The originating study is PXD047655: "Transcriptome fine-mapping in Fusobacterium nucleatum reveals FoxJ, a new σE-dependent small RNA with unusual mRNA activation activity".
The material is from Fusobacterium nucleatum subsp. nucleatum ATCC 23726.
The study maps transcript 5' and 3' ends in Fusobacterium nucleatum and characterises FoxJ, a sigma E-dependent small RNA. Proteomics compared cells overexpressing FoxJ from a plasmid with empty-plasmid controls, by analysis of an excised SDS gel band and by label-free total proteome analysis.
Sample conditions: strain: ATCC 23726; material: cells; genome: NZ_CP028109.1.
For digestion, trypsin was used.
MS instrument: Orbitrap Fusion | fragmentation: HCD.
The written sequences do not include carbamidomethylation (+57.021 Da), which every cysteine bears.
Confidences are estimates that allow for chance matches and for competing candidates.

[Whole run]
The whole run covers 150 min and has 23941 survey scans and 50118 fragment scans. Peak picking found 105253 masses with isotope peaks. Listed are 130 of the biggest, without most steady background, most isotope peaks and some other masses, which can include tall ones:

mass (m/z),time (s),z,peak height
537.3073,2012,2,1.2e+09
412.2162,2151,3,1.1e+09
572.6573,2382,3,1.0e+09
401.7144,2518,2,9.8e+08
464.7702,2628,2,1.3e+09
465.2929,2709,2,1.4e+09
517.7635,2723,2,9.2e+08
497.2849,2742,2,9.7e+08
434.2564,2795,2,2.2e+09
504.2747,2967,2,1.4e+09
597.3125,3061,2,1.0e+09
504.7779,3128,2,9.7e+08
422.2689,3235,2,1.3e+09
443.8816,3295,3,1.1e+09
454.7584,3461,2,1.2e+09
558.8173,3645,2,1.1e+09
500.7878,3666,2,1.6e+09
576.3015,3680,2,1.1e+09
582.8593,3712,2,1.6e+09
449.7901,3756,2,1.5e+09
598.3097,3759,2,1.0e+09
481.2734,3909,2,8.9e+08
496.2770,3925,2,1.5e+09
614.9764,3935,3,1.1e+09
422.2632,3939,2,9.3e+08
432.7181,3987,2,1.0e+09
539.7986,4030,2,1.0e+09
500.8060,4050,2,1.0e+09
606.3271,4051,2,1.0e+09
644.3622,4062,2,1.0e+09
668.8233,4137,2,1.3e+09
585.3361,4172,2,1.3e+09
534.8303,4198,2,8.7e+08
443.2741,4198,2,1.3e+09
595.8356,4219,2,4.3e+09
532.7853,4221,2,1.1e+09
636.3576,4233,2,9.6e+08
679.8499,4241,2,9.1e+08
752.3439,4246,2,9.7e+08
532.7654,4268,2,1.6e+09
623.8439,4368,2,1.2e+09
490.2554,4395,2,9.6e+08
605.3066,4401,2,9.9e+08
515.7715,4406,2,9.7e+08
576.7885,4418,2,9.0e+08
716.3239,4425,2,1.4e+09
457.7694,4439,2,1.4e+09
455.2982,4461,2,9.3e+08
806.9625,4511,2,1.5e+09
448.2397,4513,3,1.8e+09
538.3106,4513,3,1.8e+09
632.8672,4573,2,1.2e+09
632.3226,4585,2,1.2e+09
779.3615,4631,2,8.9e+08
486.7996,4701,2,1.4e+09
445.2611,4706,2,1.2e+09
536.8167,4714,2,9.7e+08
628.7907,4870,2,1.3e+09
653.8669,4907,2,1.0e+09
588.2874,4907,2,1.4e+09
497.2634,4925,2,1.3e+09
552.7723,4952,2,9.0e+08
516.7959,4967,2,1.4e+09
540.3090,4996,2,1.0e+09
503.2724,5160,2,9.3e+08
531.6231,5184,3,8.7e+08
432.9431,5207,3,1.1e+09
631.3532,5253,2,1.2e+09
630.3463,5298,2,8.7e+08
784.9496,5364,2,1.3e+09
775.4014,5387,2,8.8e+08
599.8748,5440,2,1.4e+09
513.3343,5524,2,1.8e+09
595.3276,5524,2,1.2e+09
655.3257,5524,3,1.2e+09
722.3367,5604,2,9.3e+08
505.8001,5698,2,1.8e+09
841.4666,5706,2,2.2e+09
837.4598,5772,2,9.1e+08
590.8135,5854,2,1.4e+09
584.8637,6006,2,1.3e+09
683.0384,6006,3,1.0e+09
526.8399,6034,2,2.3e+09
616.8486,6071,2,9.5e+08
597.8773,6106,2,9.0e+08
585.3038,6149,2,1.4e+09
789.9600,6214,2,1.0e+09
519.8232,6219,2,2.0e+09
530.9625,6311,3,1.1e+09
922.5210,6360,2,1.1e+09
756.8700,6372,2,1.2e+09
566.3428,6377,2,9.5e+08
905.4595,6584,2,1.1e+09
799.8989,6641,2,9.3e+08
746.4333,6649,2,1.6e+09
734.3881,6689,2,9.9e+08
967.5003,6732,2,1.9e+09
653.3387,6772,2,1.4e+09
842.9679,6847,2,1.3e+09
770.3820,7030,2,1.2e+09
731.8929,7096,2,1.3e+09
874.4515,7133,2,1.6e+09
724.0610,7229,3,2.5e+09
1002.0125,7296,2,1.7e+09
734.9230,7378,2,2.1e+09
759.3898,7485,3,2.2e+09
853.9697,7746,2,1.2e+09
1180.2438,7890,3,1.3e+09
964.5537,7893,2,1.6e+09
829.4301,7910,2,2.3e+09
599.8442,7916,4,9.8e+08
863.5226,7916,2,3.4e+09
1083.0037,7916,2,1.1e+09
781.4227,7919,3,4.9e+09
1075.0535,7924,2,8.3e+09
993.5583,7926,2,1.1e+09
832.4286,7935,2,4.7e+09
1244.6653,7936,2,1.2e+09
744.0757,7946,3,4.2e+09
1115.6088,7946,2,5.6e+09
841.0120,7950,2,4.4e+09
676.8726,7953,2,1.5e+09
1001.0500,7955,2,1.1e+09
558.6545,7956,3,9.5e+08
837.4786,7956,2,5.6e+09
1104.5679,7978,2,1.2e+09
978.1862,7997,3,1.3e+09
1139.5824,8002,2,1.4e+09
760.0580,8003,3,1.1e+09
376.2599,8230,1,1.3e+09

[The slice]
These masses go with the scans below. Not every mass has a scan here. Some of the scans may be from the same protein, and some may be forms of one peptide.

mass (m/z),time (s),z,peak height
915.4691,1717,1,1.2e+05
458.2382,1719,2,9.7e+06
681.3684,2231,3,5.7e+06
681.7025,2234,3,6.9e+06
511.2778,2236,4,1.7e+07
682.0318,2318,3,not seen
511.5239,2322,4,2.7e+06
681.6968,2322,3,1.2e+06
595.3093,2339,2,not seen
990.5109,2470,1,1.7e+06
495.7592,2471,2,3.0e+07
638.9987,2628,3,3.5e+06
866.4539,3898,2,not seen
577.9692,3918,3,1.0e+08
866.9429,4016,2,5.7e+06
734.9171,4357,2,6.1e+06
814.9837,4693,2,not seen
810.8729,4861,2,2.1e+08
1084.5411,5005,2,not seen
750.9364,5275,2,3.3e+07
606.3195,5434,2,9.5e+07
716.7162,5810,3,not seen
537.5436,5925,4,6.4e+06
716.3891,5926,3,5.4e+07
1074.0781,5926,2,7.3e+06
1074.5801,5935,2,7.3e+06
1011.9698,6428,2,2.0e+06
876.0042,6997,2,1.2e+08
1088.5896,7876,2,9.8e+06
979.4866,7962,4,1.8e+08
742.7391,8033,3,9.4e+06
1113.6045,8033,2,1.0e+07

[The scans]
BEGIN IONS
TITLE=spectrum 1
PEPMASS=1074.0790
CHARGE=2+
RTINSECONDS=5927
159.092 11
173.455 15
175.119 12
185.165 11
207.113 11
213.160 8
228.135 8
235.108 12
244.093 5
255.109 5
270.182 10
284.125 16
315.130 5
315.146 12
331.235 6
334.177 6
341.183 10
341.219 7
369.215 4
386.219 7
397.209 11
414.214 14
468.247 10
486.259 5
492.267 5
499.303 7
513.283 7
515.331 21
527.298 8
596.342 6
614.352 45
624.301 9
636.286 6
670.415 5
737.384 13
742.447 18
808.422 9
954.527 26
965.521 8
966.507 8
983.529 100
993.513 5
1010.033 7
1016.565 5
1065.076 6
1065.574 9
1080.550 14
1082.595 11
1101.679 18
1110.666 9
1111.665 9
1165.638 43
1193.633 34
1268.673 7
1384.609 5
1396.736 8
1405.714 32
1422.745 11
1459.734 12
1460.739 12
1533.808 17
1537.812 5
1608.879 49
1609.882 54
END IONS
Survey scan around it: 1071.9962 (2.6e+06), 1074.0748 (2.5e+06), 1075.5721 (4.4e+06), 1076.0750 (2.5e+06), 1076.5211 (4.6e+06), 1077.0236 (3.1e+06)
Suggested sequence: DRIFNFTVSIPDKPGELAK
ID confidence: firm
Fragment ions:
255.11: b2-NH3
284.13: internal PGE
331.24: y3
341.18: internal PDK
397.21: internal PGEL
468.25: internal PGELA
596.34: y6-H2O
614.35: y6
624.30: internal PDKPGE
742.45: y7
954.53: y9
965.52: a8
993.51: b8
1016.57: y18^2+
1065.08: precursor-H2O^2+
1065.57: precursor-NH3^2+
1080.55: b9
1165.64: a10
1193.63: b10
1405.71: b12
1533.81: b13

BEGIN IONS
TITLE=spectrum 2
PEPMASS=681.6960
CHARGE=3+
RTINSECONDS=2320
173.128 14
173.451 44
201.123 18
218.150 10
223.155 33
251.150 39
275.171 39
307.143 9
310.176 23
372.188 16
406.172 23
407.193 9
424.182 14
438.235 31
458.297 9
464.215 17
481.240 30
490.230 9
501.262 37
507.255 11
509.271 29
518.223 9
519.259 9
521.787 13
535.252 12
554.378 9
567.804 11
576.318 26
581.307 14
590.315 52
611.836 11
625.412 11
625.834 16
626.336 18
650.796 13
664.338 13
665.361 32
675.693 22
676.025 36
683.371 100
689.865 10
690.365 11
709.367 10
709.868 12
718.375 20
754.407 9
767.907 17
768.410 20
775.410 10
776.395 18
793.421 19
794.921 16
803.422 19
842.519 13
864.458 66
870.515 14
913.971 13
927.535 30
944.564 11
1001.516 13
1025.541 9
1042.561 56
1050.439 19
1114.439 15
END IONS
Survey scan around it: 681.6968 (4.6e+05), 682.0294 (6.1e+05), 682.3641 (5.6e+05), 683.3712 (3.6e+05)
Suggested sequence: KRGVIASSAGN(+0.98)HAQGVAYGAK
ID confidence: firm
Fragment ions:
201.12: y2-NH3
218.15: y2
275.17: y3
438.24: y4
501.26: y10^2+
509.27: y5
521.79: b11^2+
554.38: b5
581.31: b12-H2O^2+
590.32: b12^2+
625.41: b6
625.83: b13^2+
626.34: b13^2+ 13C
665.36: y7
675.69: precursor-H2O^3+
676.03: precursor-NH3^3+
689.87: b14^2+
690.37: b14^2+ 13C
709.37: b15-H2O^2+
709.87: b15-NH3^2+
718.38: b15^2+
767.91: b16^2+
768.41: b16^2+ 13C
776.40: y8-NH3
793.42: y8
803.42: b17^2+
842.52: a9
864.46: y9
870.52: b9
927.54: b10
1001.52: y10
1025.54: b11-NH3
1042.56: b11

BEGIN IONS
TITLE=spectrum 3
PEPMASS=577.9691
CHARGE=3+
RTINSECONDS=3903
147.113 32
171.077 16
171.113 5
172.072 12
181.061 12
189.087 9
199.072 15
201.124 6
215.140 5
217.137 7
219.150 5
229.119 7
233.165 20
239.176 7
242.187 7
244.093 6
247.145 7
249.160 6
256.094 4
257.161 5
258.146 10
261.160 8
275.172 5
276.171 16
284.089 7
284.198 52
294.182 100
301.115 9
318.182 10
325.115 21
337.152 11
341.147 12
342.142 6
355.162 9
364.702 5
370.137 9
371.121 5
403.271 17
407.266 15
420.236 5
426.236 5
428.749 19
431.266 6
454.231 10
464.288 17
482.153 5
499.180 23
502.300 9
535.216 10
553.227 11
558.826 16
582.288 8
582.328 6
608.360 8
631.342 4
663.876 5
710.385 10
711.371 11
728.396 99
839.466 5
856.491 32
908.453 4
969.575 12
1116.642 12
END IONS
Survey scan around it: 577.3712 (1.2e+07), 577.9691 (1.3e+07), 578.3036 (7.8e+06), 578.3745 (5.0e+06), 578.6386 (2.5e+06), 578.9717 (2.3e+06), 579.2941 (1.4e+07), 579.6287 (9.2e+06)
Suggested sequence: ESGNEVFIKPENLQK
ID confidence: firm
Fragment ions:
147.11: y1
172.07: internal GN
189.09: a2
199.07: b2-H2O
201.12: internal EV-CO
219.15: internal VF-CO
229.12: internal EV
233.17: internal FI-CO
242.19: internal IK
244.09: internal NE
247.15: internal VF
256.09: b3-H2O
257.16: y2-H2O
258.15: y2-NH3
261.16: internal FI
275.17: y2
301.12: internal GNE
341.15: internal PEN
364.70: y6^2+
370.14: b4-H2O
371.12: b4-NH3
420.24: y7-NH3^2+
428.75: y7^2+
454.23: internal PENL
499.18: b5-H2O
502.30: y4
558.83: y9^2+
582.29: internal PENLQ
608.36: y10^2+
631.34: y5
663.88: y11-H2O^2+
710.39: y6-H2O
711.37: y6-NH3
728.40: y6
839.47: y7-NH3
856.49: y7
969.58: y8
1116.64: y9

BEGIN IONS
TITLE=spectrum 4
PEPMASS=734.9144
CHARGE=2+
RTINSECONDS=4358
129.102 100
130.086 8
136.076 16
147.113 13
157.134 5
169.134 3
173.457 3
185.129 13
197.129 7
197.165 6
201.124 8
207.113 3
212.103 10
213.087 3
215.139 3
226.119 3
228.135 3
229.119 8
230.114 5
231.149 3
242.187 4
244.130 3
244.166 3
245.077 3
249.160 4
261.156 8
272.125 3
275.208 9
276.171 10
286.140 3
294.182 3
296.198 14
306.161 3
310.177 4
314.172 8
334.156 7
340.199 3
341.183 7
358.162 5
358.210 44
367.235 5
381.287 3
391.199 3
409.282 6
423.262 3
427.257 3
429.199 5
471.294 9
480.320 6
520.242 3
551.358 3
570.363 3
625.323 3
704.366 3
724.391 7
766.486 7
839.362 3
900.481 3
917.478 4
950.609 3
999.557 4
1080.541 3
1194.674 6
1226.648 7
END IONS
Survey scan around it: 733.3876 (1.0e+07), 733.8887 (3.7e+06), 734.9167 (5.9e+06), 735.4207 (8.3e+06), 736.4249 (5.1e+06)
Suggested sequence: KIGDLNFEYIKK picked at isotope +1
ID confidence: fair
Fragment ions:
129.10: y1-H2O
130.09: y1-NH3
136.08: immonium Y
147.11: y1
242.19: b2
275.21: y2
551.36: y4
917.48: b8
1080.54: b9
1226.65: y10

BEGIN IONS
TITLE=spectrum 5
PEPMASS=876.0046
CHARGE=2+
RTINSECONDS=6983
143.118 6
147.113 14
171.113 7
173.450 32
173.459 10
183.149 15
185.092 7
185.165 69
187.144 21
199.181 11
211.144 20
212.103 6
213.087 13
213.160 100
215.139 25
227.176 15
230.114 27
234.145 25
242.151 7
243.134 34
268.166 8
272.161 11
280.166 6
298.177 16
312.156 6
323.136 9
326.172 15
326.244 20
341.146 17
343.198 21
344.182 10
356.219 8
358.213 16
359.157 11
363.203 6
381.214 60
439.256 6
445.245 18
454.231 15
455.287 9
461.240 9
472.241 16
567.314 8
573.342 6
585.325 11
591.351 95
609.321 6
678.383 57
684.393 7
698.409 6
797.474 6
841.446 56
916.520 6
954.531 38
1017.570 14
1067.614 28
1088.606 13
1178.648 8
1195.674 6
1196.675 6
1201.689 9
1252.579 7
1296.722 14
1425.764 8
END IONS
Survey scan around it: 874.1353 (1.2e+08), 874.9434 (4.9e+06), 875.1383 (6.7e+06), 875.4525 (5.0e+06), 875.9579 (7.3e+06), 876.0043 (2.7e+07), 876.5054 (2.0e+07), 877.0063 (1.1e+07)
Suggested sequence: VLLETQLIYSPIFSK
ID confidence: firm
Fragment ions:
147.11: y1
183.15: internal PI-CO
185.09: internal SP
185.17: a2
199.18: internal LL-CO
211.14: internal PI
212.10: internal TQ-H2O
213.16: b2
215.14: internal LE-CO
227.18: internal LL
230.11: internal TQ
234.15: y2
242.15: internal QL
243.13: internal LE
280.17: internal SPI-H2O
298.18: internal SPI
326.17: internal LET-H2O
326.24: b3
341.15: internal ETQ-H2O
343.20: internal TQL
344.18: internal LET
356.22: internal LLE
358.21: internal PIF
359.16: internal ETQ
363.20: y3-H2O
381.21: y3
445.25: internal SPIF
455.29: b4
461.24: internal IYSP
472.24: internal LETQ
573.34: y5-H2O
591.35: y5
678.38: y6
684.39: b6
797.47: b7
841.45: y7
954.53: y8
1067.61: y9
1178.65: y10-NH3
1195.67: y10
1196.68: y10 13C
1296.72: y11
1425.76: y12

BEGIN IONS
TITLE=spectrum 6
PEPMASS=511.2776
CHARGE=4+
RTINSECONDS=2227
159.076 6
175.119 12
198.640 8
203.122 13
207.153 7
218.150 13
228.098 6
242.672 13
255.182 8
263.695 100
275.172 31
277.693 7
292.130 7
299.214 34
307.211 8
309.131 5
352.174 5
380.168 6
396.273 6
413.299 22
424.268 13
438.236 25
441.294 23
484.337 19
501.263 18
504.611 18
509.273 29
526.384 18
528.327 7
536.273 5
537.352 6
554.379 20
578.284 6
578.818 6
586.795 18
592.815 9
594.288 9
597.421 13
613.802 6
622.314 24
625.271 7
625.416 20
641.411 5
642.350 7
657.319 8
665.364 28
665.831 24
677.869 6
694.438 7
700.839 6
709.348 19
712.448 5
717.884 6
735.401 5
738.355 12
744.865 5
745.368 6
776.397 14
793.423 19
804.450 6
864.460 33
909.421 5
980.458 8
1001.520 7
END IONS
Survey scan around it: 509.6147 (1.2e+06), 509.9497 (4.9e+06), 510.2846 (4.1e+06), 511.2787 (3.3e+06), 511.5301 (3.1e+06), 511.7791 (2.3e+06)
Relative to scan 2, this peptide measures about 0.98 Da lighter. Recurring here: scan 2's y3, y4, y5, y7, y8, y9, y10 and y10^2+. Moved by the same mass, divided by the ion's charge: that scan's b15^2+ to 717.88.
Suggested sequence: KRGVIASSAGNHAQGVAYGAK
ID confidence: firm
Fragment ions:
159.08: internal AS
218.15: y2
275.17: y3
277.69: b5^2+
292.13: internal AYG
309.13: internal GNH
380.17: internal AGNH
413.30: a4
424.27: b4-NH3
438.24: y4
441.29: b4
501.26: y10^2+
509.27: y5
526.38: a5
537.35: b5-NH3
554.38: b5
578.28: y12-NH3^2+
586.80: y12^2+
597.42: a6
613.80: y13-NH3^2+
622.31: y13^2+
625.42: b6
657.32: y14-NH3^2+
665.36: y7
665.83: y14^2+
694.44: b7-H2O
700.84: y15-NH3^2+
709.35: y15^2+
712.45: b7
717.88: b15^2+
744.87: y16^2+
745.37: y16^2+ 13C
776.40: y8-NH3
793.42: y8
864.46: y9
1001.52: y10

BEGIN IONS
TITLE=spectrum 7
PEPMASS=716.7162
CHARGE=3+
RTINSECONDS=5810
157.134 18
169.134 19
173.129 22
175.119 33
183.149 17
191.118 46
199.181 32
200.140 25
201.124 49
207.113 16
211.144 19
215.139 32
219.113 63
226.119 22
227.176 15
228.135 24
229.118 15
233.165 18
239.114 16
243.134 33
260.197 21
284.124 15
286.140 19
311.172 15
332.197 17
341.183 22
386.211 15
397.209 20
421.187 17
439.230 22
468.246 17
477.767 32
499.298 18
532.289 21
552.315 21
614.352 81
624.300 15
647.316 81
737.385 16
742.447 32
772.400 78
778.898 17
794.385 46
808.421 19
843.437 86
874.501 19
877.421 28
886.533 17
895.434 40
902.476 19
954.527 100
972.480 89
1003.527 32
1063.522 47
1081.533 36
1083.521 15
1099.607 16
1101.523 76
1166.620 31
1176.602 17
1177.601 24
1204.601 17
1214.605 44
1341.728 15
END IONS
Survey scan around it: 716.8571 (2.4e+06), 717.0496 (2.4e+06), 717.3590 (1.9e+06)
Compared with scan 1, this peptide measures about 0.98 Da heavier. Shared peaks include that scan's y6, y7 and y9. Moved by the same mass: that scan's b9 to 1081.53.
Suggested sequence: DRIFN(+0.98)FTVSIPDKPGELAK
ID confidence: good
Fragment ions:
200.14: y2-H2O
201.12: y2-NH3
284.12: internal PGE
341.18: internal PDK
397.21: internal PGEL
468.25: internal PGELA
477.77: y9^2+
532.29: b4
614.35: y6
624.30: internal PDKPGE
647.32: b5
742.45: y7
794.39: b6
877.42: b7-H2O
895.43: b7
954.53: y9
1063.52: b9-H2O
1081.53: b9
1176.60: b10-H2O
1177.60: b10-NH3

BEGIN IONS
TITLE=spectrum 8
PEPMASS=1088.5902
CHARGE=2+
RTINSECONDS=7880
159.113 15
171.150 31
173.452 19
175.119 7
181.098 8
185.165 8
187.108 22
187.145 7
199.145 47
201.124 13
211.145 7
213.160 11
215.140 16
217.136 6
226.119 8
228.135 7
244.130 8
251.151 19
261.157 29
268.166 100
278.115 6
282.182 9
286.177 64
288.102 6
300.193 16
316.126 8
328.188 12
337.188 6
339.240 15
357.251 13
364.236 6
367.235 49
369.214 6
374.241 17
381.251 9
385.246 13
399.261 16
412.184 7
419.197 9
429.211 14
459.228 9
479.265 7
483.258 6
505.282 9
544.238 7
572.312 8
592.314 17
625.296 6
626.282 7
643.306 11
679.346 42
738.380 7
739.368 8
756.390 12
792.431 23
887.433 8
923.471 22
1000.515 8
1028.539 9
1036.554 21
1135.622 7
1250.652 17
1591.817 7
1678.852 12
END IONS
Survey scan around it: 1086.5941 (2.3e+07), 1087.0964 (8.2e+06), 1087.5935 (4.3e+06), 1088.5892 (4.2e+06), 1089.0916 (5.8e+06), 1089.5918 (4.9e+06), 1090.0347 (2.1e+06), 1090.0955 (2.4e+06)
Suggested sequence: VVSVISGGNIDVLMISSMINK
ID confidence: firm
Fragment ions:
159.11: internal VS-CO
171.15: a2
185.17: internal VI-CO
187.11: internal VS
199.15: b2
201.12: internal IS
213.16: internal VI
228.14: internal NI
244.13: y2-NH3
261.16: y2
268.17: b3-H2O
282.18: internal SVI-H2O
286.18: b3
300.19: internal SVI
316.13: internal SGGN
328.19: internal IDV
357.25: a4
367.24: b4-H2O
374.24: y3
385.25: b4
399.26: internal VSVI
419.20: internal MISS
459.23: internal DVLM
505.28: y4
592.31: y5
679.35: y6
792.43: y7
923.47: y8
1036.55: y9
1135.62: y10
1250.65: y11
1591.82: y15
1678.85: y16

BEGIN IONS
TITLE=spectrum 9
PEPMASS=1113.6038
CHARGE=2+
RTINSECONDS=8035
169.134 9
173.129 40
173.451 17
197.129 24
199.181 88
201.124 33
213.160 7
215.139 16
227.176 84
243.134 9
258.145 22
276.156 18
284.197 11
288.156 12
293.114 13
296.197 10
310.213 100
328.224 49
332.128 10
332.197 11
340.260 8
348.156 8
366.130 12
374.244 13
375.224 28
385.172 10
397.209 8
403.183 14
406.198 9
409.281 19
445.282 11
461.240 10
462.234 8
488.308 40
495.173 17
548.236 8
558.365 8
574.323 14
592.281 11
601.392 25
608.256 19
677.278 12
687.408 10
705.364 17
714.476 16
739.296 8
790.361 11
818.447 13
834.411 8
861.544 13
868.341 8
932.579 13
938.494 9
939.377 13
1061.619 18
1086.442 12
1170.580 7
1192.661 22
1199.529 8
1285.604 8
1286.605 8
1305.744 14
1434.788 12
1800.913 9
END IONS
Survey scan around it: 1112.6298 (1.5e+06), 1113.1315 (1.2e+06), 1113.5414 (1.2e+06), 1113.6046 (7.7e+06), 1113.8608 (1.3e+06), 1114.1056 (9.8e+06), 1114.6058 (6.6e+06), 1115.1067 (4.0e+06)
Suggested sequence: IITVSDYELMEAFLLLVEK
ID confidence: firm
Fragment ions:
173.13: internal TV-CO
197.13: internal IT-H2O
199.18: a2
201.12: internal TV
213.16: internal LV
215.14: internal IT
227.18: b2
243.13: internal EL
258.15: y2-H2O
276.16: y2
288.16: internal TVS
293.11: internal YE
310.21: b3-H2O
328.22: b3
332.13: internal MEA
332.20: internal AFL
340.26: internal LLL
348.16: internal EAF
366.13: internal SDY
374.24: internal FLL
375.22: y3
403.18: internal TVSD
406.20: internal YEL
409.28: b4-H2O
445.28: internal AFLL
461.24: internal EAFL
488.31: y4
495.17: internal SDYE
601.39: y5
714.48: y6
861.54: y7
932.58: y8
1061.62: y9
1192.66: y10
1305.74: y11
1434.79: y12

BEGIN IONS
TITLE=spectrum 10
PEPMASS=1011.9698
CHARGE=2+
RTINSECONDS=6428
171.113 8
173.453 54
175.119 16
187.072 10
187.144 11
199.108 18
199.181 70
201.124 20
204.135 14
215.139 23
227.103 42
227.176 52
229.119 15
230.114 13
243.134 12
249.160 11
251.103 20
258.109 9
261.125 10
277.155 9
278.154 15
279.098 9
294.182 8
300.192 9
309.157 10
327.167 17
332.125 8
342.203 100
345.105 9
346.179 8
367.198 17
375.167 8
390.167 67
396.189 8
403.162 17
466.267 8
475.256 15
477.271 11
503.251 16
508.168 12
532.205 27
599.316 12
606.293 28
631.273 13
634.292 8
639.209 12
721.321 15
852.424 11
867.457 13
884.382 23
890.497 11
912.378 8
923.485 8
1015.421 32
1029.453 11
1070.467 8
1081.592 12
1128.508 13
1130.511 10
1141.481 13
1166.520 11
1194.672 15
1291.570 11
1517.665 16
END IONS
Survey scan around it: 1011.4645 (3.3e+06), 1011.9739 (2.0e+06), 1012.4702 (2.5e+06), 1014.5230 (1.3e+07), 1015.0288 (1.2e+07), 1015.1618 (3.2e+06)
Suggested sequence: LLDYPEYIMYDNDVMK picked at isotope +1
ID confidence: good
Fragment ions:
199.18: a2
227.18: b2
261.13: y2-NH3
278.15: y2
342.20: b3
345.11: internal DND
390.17: internal YPE
503.25: internal PEYI
508.17: internal YDND
606.29: y5
634.29: internal PEYIM
721.32: y6
884.38: y7
1015.42: y8
1128.51: y9
1291.57: y10
1517.67: y12

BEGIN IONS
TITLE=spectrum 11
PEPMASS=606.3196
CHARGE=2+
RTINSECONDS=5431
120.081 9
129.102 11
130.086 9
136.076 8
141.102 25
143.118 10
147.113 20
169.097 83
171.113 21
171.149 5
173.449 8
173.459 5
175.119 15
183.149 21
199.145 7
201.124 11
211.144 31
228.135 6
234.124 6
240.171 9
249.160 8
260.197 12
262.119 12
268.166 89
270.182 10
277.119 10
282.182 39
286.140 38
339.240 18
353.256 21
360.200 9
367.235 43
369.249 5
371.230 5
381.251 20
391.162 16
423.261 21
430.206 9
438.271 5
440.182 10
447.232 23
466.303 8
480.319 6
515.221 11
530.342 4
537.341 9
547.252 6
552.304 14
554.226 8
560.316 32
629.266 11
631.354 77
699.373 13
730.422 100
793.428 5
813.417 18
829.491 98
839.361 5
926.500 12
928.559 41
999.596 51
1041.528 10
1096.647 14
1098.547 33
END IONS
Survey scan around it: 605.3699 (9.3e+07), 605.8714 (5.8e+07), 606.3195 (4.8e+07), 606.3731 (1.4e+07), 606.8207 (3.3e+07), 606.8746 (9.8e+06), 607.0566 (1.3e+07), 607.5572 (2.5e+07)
Suggested sequence: IGDLNFEYIK
ID confidence: firm
Fragment ions:
120.08: immonium F
129.10: y1-H2O
130.09: y1-NH3
136.08: immonium Y
143.12: a2
147.11: y1
171.11: b2
260.20: y2
286.14: b3
423.26: y3
552.30: y4
699.37: y5
813.42: y6
926.50: y7
1041.53: y8
1098.55: y9
Looks chimeric with: IPAVVVAISGGAR, charge 2, m/z 605.37; its peaks: y1 175.12, b2 211.14, b3 282.18, y4 360.20, b4 381.25, y5 447.23, b5 480.32, y6 560.32, y7 631.35, y8 730.42, y9 829.49, y10 928.56, y11 999.60, y12 1096.65

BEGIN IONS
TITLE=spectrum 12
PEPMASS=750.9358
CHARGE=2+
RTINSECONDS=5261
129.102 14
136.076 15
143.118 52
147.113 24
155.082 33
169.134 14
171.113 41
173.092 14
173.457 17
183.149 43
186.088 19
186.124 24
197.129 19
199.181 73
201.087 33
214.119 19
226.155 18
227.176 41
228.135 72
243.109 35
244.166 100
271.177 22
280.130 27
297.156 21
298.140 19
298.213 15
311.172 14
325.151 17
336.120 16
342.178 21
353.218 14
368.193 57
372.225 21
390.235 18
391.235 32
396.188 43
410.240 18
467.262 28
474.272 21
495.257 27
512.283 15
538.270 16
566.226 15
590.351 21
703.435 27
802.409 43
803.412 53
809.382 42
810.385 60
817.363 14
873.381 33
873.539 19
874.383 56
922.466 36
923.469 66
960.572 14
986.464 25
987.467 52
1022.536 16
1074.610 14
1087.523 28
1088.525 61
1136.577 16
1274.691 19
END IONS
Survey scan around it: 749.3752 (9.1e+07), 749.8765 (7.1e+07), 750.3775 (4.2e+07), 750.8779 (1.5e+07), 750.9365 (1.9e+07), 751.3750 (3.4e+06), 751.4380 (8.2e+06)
Suggested sequence: IIAENSGILSIAATK
ID confidence: firm
Fragment ions:
129.10: y1-H2O
147.11: y1
199.18: a2
227.18: b2
298.21: b3
372.23: y4-H2O
390.24: y4
590.35: y6
703.44: y7
873.54: y9
960.57: y10
1074.61: y11
1274.69: y13

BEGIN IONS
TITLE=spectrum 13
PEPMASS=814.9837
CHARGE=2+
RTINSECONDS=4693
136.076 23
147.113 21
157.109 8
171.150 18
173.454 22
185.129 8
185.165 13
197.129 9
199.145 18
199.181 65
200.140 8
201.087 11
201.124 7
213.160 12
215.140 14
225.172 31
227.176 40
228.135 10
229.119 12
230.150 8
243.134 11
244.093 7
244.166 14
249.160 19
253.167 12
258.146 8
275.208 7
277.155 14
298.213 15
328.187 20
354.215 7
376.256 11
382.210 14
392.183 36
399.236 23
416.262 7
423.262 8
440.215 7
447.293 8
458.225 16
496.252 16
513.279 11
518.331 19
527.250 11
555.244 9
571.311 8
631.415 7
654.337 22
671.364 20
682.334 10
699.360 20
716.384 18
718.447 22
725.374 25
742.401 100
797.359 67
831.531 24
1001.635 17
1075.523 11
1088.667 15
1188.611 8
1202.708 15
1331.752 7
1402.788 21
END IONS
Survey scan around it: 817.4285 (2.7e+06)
Against scan 12, the neutral mass is about 128.10 Da heavier. Shared peaks include that scan's b2, b3 and y1. Shifted by that mass: that scan's y4 to 518.33 (y5 here), y6 to 718.45 (y7 here), y7 to 831.53 (y8 here), y9 to 1001.64 (y10 here), y10 to 1088.67 (y11 here).
Suggested sequence: IIAENSGILSIAATKK
ID confidence: firm
Fragment ions:
147.11: y1
199.18: a2
227.18: b2
258.15: internal SGI
275.21: y2
298.21: b3
376.26: y3
447.29: y4
518.33: y5
631.42: y6
718.45: y7
831.53: y8
1001.64: y10
1088.67: y11
1202.71: y12
1331.75: y13
1402.79: y14

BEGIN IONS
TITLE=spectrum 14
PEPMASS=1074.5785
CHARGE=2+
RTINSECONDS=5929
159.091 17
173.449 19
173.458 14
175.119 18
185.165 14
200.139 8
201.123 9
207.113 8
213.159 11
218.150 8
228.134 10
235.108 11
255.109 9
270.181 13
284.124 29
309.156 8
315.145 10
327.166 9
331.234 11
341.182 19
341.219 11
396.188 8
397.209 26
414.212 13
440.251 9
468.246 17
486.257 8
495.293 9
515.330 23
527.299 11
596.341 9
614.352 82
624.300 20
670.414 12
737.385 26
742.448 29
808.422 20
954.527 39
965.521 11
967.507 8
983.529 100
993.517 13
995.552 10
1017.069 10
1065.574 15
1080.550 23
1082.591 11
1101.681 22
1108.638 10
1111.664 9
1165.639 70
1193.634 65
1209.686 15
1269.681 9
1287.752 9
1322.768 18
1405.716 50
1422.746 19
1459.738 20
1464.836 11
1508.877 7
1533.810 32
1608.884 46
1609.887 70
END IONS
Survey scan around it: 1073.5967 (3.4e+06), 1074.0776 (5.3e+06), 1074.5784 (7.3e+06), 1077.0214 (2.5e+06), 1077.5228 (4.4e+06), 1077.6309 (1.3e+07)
Suggested sequence: DRIFNFTVSIPDKPGELAK picked at isotope +1
ID confidence: good
Fragment ions:
200.14: y2-H2O
201.12: y2-NH3
218.15: y2
255.11: b2-NH3
284.12: internal PGE
331.23: y3
341.18: internal PDK
397.21: internal PGEL
468.25: internal PGELA
596.34: y6-H2O
614.35: y6
624.30: internal PDKPGE
742.45: y7
954.53: y9
965.52: a8
993.52: b8
1065.57: precursor-NH3^2+
1080.55: b9
1165.64: a10
1193.63: b10
1405.72: b12
1533.81: b13

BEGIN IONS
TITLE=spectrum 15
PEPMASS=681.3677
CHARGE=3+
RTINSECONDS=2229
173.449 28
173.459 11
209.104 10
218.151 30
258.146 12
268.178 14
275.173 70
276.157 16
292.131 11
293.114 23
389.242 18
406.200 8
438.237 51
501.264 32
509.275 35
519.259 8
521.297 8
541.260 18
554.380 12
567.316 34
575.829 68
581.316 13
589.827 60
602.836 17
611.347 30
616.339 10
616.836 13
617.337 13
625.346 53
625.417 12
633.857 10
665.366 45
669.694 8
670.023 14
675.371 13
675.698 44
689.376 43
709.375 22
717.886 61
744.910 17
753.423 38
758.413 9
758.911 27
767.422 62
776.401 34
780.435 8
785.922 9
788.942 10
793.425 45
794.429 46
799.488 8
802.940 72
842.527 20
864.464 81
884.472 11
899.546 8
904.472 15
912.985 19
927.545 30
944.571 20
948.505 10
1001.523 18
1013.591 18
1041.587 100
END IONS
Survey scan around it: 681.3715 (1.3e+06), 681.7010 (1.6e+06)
The same neutral mass as scan 6, in a different charge state and at about the same time. The peaks in common include that scan's y3, y4, y5, y7, y8, y9, y10 and y10^2+.
Suggested sequence: KRGVIASSAGNHAQGVAYGAK
ID confidence: firm
Fragment ions:
209.10: internal HA
218.15: y2
258.15: y3-NH3
268.18: b2-NH3
275.17: y3
292.13: internal AYG
438.24: y4
501.26: y10^2+
509.28: y5
521.30: b11^2+
554.38: b5
581.32: b12-NH3^2+
589.83: b12^2+
616.34: b13-H2O^2+
616.84: b13-NH3^2+
617.34: b13-NH3^2+ 13C
625.35: b13^2+
625.42: b6
665.37: y7
675.37: precursor-H2O^3+
675.70: precursor-NH3^3+
689.38: b14^2+
709.38: b15-NH3^2+
717.89: b15^2+
758.41: b16-H2O^2+
758.91: b16-NH3^2+
767.42: b16^2+
776.40: y8-NH3
793.43: y8
794.43: b17-NH3^2+
799.49: b8
802.94: b17^2+
864.46: y9
884.47: b18^2+
899.55: a10
904.47: b19-NH3^2+
912.99: b19^2+
927.55: b10
948.51: b20^2+
1001.52: y10
1013.59: a11
1041.59: b11

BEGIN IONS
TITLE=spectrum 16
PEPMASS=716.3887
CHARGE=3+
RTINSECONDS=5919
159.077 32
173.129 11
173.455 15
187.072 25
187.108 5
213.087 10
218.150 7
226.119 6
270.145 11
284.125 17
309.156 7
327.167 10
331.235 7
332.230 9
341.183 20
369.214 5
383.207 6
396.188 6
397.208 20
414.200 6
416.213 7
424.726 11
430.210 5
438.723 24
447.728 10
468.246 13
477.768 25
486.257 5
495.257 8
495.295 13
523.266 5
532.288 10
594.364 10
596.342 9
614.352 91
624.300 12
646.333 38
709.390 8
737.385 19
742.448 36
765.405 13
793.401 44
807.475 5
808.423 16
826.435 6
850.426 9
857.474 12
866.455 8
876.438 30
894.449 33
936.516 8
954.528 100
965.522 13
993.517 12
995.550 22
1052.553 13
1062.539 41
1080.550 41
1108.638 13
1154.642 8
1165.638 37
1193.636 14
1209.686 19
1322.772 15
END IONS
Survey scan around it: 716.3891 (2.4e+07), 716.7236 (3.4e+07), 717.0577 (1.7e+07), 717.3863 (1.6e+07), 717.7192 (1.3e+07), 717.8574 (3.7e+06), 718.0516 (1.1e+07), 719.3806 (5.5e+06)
The same neutral mass as scan 1, in a different charge state and at about the same time. Recurring here: that scan's b8, b9, b10, y3, y6, y7 and y9.
Suggested sequence: DRIFNFTVSIPDKPGELAK
ID confidence: firm
Fragment ions:
187.11: internal VS
213.09: internal PD
218.15: y2
284.13: internal PGE
331.24: y3
341.18: internal PDK
397.21: b6^2+
438.72: b7-H2O^2+
447.73: b7^2+
468.25: internal PGELA
477.77: y9^2+
495.26: internal PDKPG
532.29: b4
596.34: y6-H2O
614.35: y6
624.30: internal PDKPGE
646.33: b5
742.45: y7
765.41: a6
793.40: b6
857.47: y8
866.46: a7
876.44: b7-H2O
894.45: b7
936.52: y9-H2O
954.53: y9
965.52: a8
993.52: b8
1052.55: a9
1062.54: b9-H2O
1080.55: b9
1154.64: y11
1165.64: a10
1193.64: b10
Looks chimeric with: DAEPTQSVLTITSNVVYGKK, charge 3, m/z 717.38; its peaks: b2 187.07, y3 332.23, y4 495.30, y5 594.36, y7 807.48, y9 995.55, y10 1108.64, y11 1209.69, y12 1322.77

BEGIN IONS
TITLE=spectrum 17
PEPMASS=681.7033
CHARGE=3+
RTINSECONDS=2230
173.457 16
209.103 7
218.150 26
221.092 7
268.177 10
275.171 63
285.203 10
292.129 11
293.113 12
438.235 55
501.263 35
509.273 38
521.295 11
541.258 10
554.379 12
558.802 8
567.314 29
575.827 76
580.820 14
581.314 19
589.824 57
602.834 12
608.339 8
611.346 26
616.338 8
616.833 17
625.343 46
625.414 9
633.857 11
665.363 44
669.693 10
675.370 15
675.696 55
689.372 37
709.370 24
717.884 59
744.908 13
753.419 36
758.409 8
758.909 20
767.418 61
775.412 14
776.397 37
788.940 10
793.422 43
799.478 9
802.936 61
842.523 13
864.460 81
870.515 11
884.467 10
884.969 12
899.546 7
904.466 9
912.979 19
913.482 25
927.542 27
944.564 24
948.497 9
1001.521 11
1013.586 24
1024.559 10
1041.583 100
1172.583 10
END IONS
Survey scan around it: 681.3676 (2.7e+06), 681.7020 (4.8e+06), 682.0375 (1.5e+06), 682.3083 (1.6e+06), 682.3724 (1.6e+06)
Suggested sequence: KRGVIASSAGNHAQGVAYGAK picked at isotope +1
ID confidence: firm
Fragment ions:
209.10: internal HA
218.15: y2
221.09: internal YG
268.18: b2-NH3
275.17: y3
285.20: b2
292.13: internal AYG
438.24: y4
501.26: y10^2+
509.27: y5
521.30: b11^2+
554.38: b5
580.82: b12-H2O^2+
581.31: b12-NH3^2+
589.82: b12^2+
608.34: y6
616.34: b13-H2O^2+
616.83: b13-NH3^2+
625.34: b13^2+
625.41: b6
665.36: y7
675.37: precursor-H2O^3+
675.70: precursor-NH3^3+
689.37: b14^2+
709.37: b15-NH3^2+
717.88: b15^2+
758.41: b16-H2O^2+
758.91: b16-NH3^2+
767.42: b16^2+
776.40: y8-NH3
793.42: y8
799.48: b8
802.94: b17^2+
842.52: a9
864.46: y9
870.52: b9
884.47: b18^2+
884.97: b18^2+ 13C
899.55: a10
904.47: b19-NH3^2+
912.98: b19^2+
913.48: b19^2+ 13C
927.54: b10
948.50: b20^2+
1001.52: y10
1013.59: a11
1024.56: b11-NH3
1041.58: b11
1172.58: y12

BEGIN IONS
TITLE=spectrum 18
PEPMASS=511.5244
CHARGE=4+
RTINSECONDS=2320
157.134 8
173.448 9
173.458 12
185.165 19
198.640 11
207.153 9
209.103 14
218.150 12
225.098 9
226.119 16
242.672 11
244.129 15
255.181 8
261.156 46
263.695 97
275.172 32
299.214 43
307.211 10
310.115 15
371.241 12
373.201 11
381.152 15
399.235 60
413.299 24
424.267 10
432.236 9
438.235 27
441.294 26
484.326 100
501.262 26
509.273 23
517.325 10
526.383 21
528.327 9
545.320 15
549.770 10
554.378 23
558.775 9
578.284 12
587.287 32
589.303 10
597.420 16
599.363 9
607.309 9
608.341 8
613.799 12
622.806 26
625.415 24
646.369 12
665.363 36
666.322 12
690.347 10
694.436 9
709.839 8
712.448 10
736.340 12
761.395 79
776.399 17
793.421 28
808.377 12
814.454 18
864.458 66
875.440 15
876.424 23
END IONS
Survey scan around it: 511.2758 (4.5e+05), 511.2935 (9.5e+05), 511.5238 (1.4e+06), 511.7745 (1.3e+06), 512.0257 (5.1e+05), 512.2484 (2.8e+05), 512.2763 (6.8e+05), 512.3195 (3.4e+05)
The same neutral mass as scan 2, in a different charge state and at about the same time. Recurring here: scan 2's y2, y3, y4, y5, y7, y8, y9 and y10^2+.
Suggested sequence: KRGVIASSAGN(+0.98)HAQGVAYGAK
ID confidence: firm
Fragment ions:
218.15: y2
275.17: y3
310.12: internal GN(+0.98)H
381.15: internal AGN(+0.98)H
413.30: a4
424.27: b4-NH3
438.24: y4
441.29: b4
501.26: y10^2+
509.27: y5
526.38: a5
554.38: b5
558.78: y11^2+
587.29: y12^2+
597.42: a6
608.34: y6
622.81: y13^2+
625.42: b6
665.36: y7
666.32: y14^2+
694.44: b7-H2O
709.84: y15^2+
712.45: b7
776.40: y8-NH3
793.42: y8
864.46: y9

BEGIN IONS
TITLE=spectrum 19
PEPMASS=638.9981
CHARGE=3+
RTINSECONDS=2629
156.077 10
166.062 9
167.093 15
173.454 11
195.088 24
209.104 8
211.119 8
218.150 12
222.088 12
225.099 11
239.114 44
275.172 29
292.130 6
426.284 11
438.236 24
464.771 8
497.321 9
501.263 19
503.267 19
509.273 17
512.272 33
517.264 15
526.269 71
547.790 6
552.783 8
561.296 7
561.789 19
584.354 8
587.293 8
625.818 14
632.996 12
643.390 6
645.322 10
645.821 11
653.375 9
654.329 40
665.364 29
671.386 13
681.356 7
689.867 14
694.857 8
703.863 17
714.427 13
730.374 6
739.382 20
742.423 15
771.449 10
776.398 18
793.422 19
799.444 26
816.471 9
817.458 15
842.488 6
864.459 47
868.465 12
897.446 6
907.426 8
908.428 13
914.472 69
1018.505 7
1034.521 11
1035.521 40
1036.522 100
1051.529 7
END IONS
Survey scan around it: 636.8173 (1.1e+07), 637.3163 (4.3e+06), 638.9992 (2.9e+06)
Relative to scan 2, the neutral mass is about 128.09 Da lighter. Recurring here: that scan's y2, y3, y4, y5, y7, y8, y9 and y10^2+. Shifted by that mass: that scan's b5 to 426.28 (b4 here), b6 to 497.32 (b5 here), b9 to 742.42 (b8 here), b10 to 799.44 (b9 here), b11 to 914.47 (b10 here).
Suggested sequence: RGVIASSAGN(+0.98)HAQGVAYGAK
ID confidence: firm
Fragment ions:
209.10: internal HA
218.15: y2
275.17: y3
292.13: internal AYG
426.28: b4
438.24: y4
497.32: b5
501.26: y10^2+
509.27: y5
517.26: b11-H2O^2+
526.27: b11^2+
552.78: b12-H2O^2+
561.79: b12^2+
584.35: b6
587.29: y12^2+
625.82: b13^2+
633.00: precursor-H2O^3+
643.39: a7
645.32: b14-H2O^2+
645.82: b14-NH3^2+
653.38: b7-H2O
654.33: b14^2+
665.36: y7
671.39: b7
694.86: b15-H2O^2+
703.86: b15^2+
714.43: a8
730.37: b16-H2O^2+
739.38: b16^2+
742.42: b8
771.45: a9
776.40: y8-NH3
793.42: y8
799.44: b9
864.46: y9
897.45: b10-NH3
914.47: b10
1051.53: b11

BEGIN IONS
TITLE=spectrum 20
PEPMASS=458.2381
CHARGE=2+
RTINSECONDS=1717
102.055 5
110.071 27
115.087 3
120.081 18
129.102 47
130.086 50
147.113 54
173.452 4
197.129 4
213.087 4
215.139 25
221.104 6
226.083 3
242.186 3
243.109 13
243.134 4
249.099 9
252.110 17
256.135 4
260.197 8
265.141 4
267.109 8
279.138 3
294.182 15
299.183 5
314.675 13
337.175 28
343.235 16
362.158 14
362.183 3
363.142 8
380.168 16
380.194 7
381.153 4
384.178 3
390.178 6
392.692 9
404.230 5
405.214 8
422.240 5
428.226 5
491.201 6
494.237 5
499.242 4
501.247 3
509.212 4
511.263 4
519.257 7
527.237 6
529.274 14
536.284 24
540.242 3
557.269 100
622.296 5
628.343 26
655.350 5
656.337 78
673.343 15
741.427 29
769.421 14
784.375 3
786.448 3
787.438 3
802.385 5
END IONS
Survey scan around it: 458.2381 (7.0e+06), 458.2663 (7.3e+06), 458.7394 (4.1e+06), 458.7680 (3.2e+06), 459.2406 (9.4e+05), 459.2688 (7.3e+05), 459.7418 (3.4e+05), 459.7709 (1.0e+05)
Suggested sequence: LEHNQFK
ID confidence: firm
Fragment ions:
102.06: immonium E
110.07: immonium H
120.08: immonium F
129.10: y1-H2O
130.09: y1-NH3
147.11: y1
215.14: a2
243.13: b2
294.18: y2
337.18: y5^2+
362.18: b3-H2O
363.14: internal EHN-H2O
380.17: internal HNQ
380.19: b3
381.15: internal EHN
390.18: internal NQF
392.69: y6-H2O^2+
404.23: y3-H2O
405.21: y3-NH3
422.24: y3
494.24: b4
509.21: internal EHNQ
519.26: y4-NH3
527.24: internal HNQF
536.28: y4
622.30: b5
673.34: y5
784.38: y6-H2O
802.39: y6
Looks chimeric with: AAREEVIK, charge 2, m/z 458.27; its peaks: y2 260.20, b3 299.18, b4 428.23, b5 557.27, b6 656.34, b7 769.42

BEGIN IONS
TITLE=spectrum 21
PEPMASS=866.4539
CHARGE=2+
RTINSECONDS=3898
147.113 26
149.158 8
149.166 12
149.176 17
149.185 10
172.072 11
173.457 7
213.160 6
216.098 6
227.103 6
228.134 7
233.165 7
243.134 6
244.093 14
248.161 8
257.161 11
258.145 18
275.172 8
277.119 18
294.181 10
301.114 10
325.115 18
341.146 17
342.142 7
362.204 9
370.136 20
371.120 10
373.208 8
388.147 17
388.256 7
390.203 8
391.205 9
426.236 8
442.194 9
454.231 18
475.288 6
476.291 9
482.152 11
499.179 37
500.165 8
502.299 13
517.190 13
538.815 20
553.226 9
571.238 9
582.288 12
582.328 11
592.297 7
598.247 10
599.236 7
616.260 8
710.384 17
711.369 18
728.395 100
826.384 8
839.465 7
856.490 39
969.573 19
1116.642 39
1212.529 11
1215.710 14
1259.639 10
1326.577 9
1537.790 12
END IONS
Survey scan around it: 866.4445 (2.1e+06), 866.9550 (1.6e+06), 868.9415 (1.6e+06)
Same neutral mass as scan 3, in a different charge state and at about the same time. The peaks in common include scan 3's y1, y2, y4, y6, y7, y8 and y9.
Suggested sequence: ESGNEVFIKPENLQK
ID confidence: firm
Fragment ions:
147.11: y1
172.07: internal GN
216.10: internal NE-CO
227.10: internal PE
228.13: internal NL
244.09: internal NE
257.16: y2-H2O
258.15: y2-NH3
275.17: y2
301.11: internal GNE
341.15: internal PEN
370.14: b4-H2O
371.12: b4-NH3
388.15: b4
388.26: y3
454.23: internal PENL
499.18: b5-H2O
500.17: b5-NH3
502.30: y4
517.19: b5
582.29: internal PENLQ
598.25: b6-H2O
599.24: b6-NH3
616.26: b6
710.38: y6-H2O
711.37: y6-NH3
728.40: y6
839.47: y7-NH3
856.49: y7
969.57: y8
1116.64: y9
1215.71: y10

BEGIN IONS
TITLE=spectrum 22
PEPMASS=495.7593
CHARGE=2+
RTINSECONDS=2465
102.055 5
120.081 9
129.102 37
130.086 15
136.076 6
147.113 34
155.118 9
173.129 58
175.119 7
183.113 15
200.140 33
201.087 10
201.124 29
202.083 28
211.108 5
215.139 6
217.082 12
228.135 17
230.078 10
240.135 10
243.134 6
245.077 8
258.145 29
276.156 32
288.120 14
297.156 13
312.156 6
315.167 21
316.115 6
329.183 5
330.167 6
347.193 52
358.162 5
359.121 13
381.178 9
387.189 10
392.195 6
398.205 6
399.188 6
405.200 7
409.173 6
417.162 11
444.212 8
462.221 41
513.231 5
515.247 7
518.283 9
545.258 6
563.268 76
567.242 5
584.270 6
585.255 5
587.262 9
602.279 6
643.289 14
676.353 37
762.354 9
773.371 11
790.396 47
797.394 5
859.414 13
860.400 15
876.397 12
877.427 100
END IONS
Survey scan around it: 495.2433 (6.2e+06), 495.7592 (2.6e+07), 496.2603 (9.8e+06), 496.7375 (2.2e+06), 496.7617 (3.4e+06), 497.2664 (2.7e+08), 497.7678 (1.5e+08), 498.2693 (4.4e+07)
Suggested sequence: ISNLTDAEK
ID confidence: firm
Fragment ions:
102.06: immonium E
129.10: y1-H2O
130.09: y1-NH3
147.11: y1
173.13: a2
183.11: b2-H2O
200.14: internal NL-CO
201.09: internal AE
201.12: b2
202.08: internal SN
215.14: internal LT
217.08: internal TD
228.14: internal NL
258.15: y2-H2O
276.16: y2
288.12: internal TDA
297.16: b3-H2O
315.17: b3
316.12: internal DAE
329.18: y3-H2O
330.17: y3-NH3
347.19: y3
387.19: y7-NH3^2+
417.16: internal TDAE
444.21: y4-H2O
462.22: y4
545.26: y5-H2O
563.27: y5
676.35: y6
773.37: y7-NH3
790.40: y7
859.41: y8-H2O
860.40: y8-NH3
877.43: y8

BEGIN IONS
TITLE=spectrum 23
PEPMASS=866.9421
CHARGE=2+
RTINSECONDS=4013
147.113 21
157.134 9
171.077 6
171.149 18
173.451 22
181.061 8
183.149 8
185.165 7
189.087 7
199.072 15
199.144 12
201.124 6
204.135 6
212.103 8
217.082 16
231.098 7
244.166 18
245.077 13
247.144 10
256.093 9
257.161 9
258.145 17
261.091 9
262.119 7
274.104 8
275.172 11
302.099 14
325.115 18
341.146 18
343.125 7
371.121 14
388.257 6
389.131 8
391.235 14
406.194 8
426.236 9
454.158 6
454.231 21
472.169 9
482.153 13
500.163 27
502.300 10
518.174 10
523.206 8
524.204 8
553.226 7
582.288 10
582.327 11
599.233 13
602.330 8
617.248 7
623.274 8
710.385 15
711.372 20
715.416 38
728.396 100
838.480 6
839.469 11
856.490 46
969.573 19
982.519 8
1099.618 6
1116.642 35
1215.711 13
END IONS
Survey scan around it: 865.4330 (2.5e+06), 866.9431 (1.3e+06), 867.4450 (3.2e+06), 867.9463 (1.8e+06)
Relative to scan 21, the neutral mass is about 0.98 Da heavier. Shared peaks include scan 21's y2, y3, y4, y6, y7, y8, y9 and y10. Moved by the same mass: that scan's b4 to 389.13, b5 to 518.17, b6 to 617.25.
Suggested sequence: ESGN(+0.98)EVFIKPENLQK
ID confidence: firm
Fragment ions:
147.11: y1
189.09: a2
199.07: b2-H2O
217.08: b2
245.08: internal N(+0.98)E
247.14: internal VF
256.09: b3-H2O
257.16: y2-H2O
258.15: y2-NH3
274.10: b3
275.17: y2
302.10: internal GN(+0.98)E
341.15: internal PEN
371.12: b4-H2O
388.26: y3
389.13: b4
454.23: internal PENL
500.16: b5-H2O
502.30: y4
518.17: b5
582.29: internal PENLQ
599.23: b6-H2O
617.25: b6
710.39: y6-H2O
711.37: y6-NH3
728.40: y6
838.48: y7-H2O
839.47: y7-NH3
856.49: y7
969.57: y8
1099.62: y9-NH3
1116.64: y9
1215.71: y10

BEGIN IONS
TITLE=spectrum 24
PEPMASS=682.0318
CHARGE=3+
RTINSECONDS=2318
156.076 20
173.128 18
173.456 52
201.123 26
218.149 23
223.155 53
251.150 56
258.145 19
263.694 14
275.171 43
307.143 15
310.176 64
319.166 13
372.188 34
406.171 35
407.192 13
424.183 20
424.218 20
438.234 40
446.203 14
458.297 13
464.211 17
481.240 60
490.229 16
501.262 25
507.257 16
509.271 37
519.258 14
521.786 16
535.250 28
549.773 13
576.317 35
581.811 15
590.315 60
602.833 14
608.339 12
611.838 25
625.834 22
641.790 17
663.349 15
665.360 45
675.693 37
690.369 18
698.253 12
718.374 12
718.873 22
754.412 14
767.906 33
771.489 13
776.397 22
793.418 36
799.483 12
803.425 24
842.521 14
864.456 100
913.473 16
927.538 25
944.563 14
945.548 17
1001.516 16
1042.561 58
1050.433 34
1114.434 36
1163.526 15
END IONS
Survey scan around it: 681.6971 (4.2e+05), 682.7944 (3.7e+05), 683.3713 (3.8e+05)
Suggested sequence: KKGVITSSAGNHAQGVAYGAK
ID confidence: good
Fragment ions:
201.12: y2-NH3
218.15: y2
258.15: y3-NH3
275.17: y3
424.22: y9-NH3^2+
438.23: y4
501.26: y10^2+
509.27: y5
549.77: y11-NH3^2+
608.34: y6
665.36: y7
690.37: b14^2+
776.40: y8-NH3
793.42: y8
864.46: y9
1001.52: y10

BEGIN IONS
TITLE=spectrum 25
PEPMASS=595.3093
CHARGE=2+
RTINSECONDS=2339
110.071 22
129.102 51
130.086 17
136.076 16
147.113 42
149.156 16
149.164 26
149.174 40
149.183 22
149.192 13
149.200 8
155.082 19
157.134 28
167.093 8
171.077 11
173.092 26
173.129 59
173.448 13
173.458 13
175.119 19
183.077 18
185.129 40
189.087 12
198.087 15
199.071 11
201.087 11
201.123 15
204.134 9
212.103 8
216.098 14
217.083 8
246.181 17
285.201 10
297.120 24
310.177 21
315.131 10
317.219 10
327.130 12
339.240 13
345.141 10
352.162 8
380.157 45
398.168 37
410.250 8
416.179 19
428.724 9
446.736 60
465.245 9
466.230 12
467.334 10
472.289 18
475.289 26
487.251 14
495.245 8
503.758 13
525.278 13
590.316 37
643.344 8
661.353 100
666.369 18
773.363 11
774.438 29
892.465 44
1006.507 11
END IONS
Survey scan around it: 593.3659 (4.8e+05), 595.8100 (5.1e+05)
Suggested sequence: EANTIADGTAVK
ID confidence: firm
Fragment ions:
129.10: y1-H2O
130.09: y1-NH3
147.11: y1
173.09: a2
183.08: b2-H2O
201.09: b2
246.18: y2
297.12: b3-H2O
315.13: b3
317.22: y3
345.14: internal ADGT
398.17: b4-H2O
416.18: b4
475.29: y5
590.32: y6
643.34: y7-H2O
661.35: y7
774.44: y8

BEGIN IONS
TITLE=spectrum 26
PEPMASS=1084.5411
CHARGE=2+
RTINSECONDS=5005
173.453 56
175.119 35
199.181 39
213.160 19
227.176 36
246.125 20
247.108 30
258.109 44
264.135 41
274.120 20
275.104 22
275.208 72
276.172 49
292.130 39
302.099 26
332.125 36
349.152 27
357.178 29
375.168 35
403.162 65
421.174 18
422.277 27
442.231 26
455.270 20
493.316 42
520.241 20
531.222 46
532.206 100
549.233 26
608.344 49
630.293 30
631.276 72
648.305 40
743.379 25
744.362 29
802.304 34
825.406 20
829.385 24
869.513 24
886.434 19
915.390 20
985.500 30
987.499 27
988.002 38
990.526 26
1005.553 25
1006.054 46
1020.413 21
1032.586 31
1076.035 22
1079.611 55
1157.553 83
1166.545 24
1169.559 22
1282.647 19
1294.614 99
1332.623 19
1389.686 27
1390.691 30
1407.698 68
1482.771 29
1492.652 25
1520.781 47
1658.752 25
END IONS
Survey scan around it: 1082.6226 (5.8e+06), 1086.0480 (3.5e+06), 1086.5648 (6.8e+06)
Suggested sequence: QYGAEVILHGDVYDDAFKK
ID confidence: firm
Fragment ions:
199.18: internal IL-CO
213.16: internal VI
227.18: internal IL
258.11: internal GAE
264.14: a2
274.12: b2-H2O
275.10: b2-NH3
275.21: y2
276.17: internal FK
292.13: b2
302.10: internal DDA
332.13: b3-NH3
349.15: b3
357.18: internal GAEV
403.16: b4-NH3
421.17: internal YGAE
422.28: y3
493.32: y4
531.22: b5-H2O
532.21: b5-NH3
549.23: b5
608.34: y5
630.29: b6-H2O
631.28: b6-NH3
648.31: b6
743.38: b7-H2O
744.36: b7-NH3
829.39: b15-H2O^2+
886.43: y7
985.50: y8
1076.04: precursor-NH3^2+
1157.55: y10
1166.55: b11-NH3
1282.65: b12
1294.61: y11
1389.69: y12-H2O
1390.69: y12-H2O 13C
1407.70: y12
1520.78: y13
1658.75: b15-NH3

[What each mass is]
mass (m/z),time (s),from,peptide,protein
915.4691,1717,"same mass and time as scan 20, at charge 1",LEHNQFK,ilvA
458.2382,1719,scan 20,LEHNQFK,ilvA
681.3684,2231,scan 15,KRGVIASSAGNHAQGVAYGAK,ilvA
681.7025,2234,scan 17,KRGVIASSAGNHAQGVAYGAK picked at isotope +1,ilvA
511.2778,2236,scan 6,KRGVIASSAGNHAQGVAYGAK,ilvA
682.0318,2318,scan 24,KKGVITSSAGNHAQGVAYGAK,a variant or close relative of ilvA
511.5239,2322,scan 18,KRGVIASSAGN(+0.98)HAQGVAYGAK,ilvA
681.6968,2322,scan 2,KRGVIASSAGN(+0.98)HAQGVAYGAK,ilvA
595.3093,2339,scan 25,EANTIADGTAVK,ilvA
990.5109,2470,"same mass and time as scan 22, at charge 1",ISNLTDAEK,ilvA
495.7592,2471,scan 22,ISNLTDAEK,ilvA
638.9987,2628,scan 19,RGVIASSAGN(+0.98)HAQGVAYGAK,ilvA
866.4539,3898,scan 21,ESGNEVFIKPENLQK,ilvA
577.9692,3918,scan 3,ESGNEVFIKPENLQK,ilvA
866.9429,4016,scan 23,ESGN(+0.98)EVFIKPENLQK,ilvA
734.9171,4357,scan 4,KIGDLNFEYIKK picked at isotope +1 (uncertain),"ilvA, if the peptide is right"
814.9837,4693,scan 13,IIAENSGILSIAATKK,ilvA
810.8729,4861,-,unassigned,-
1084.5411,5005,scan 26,QYGAEVILHGDVYDDAFKK,ilvA
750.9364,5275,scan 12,IIAENSGILSIAATK,ilvA
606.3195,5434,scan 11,IGDLNFEYIK,ilvA
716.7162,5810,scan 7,DRIFN(+0.98)FTVSIPDKPGELAK,ilvA
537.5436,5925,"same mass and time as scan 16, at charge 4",DRIFNFTVSIPDKPGELAK,ilvA
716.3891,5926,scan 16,DRIFNFTVSIPDKPGELAK,ilvA
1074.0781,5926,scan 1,DRIFNFTVSIPDKPGELAK,ilvA
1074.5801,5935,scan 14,DRIFNFTVSIPDKPGELAK picked at isotope +1,ilvA
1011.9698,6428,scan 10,LLDYPEYIMYDNDVMK picked at isotope +1,trmB
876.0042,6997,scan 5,VLLETQLIYSPIFSK,ilvA
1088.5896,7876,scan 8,VVSVISGGNIDVLMISSMINK,ilvA
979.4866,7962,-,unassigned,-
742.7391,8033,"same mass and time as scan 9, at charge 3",IITVSDYELMEAFLLLVEK,ilvA
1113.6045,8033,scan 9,IITVSDYELMEAFLLLVEK,ilvA

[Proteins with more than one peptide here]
- Scans 1, 2, 3, 5, 6, 7, 8, 9, 11, 12, 13, 14, 15, 16, 17, 18, 19, 20, 21, 22, 23, 24, 25 and 26: 15 peptides of threonine ammonia-lyase (ilvA, D5RDB3) or of its close relatives. Scan 4 may belong here too.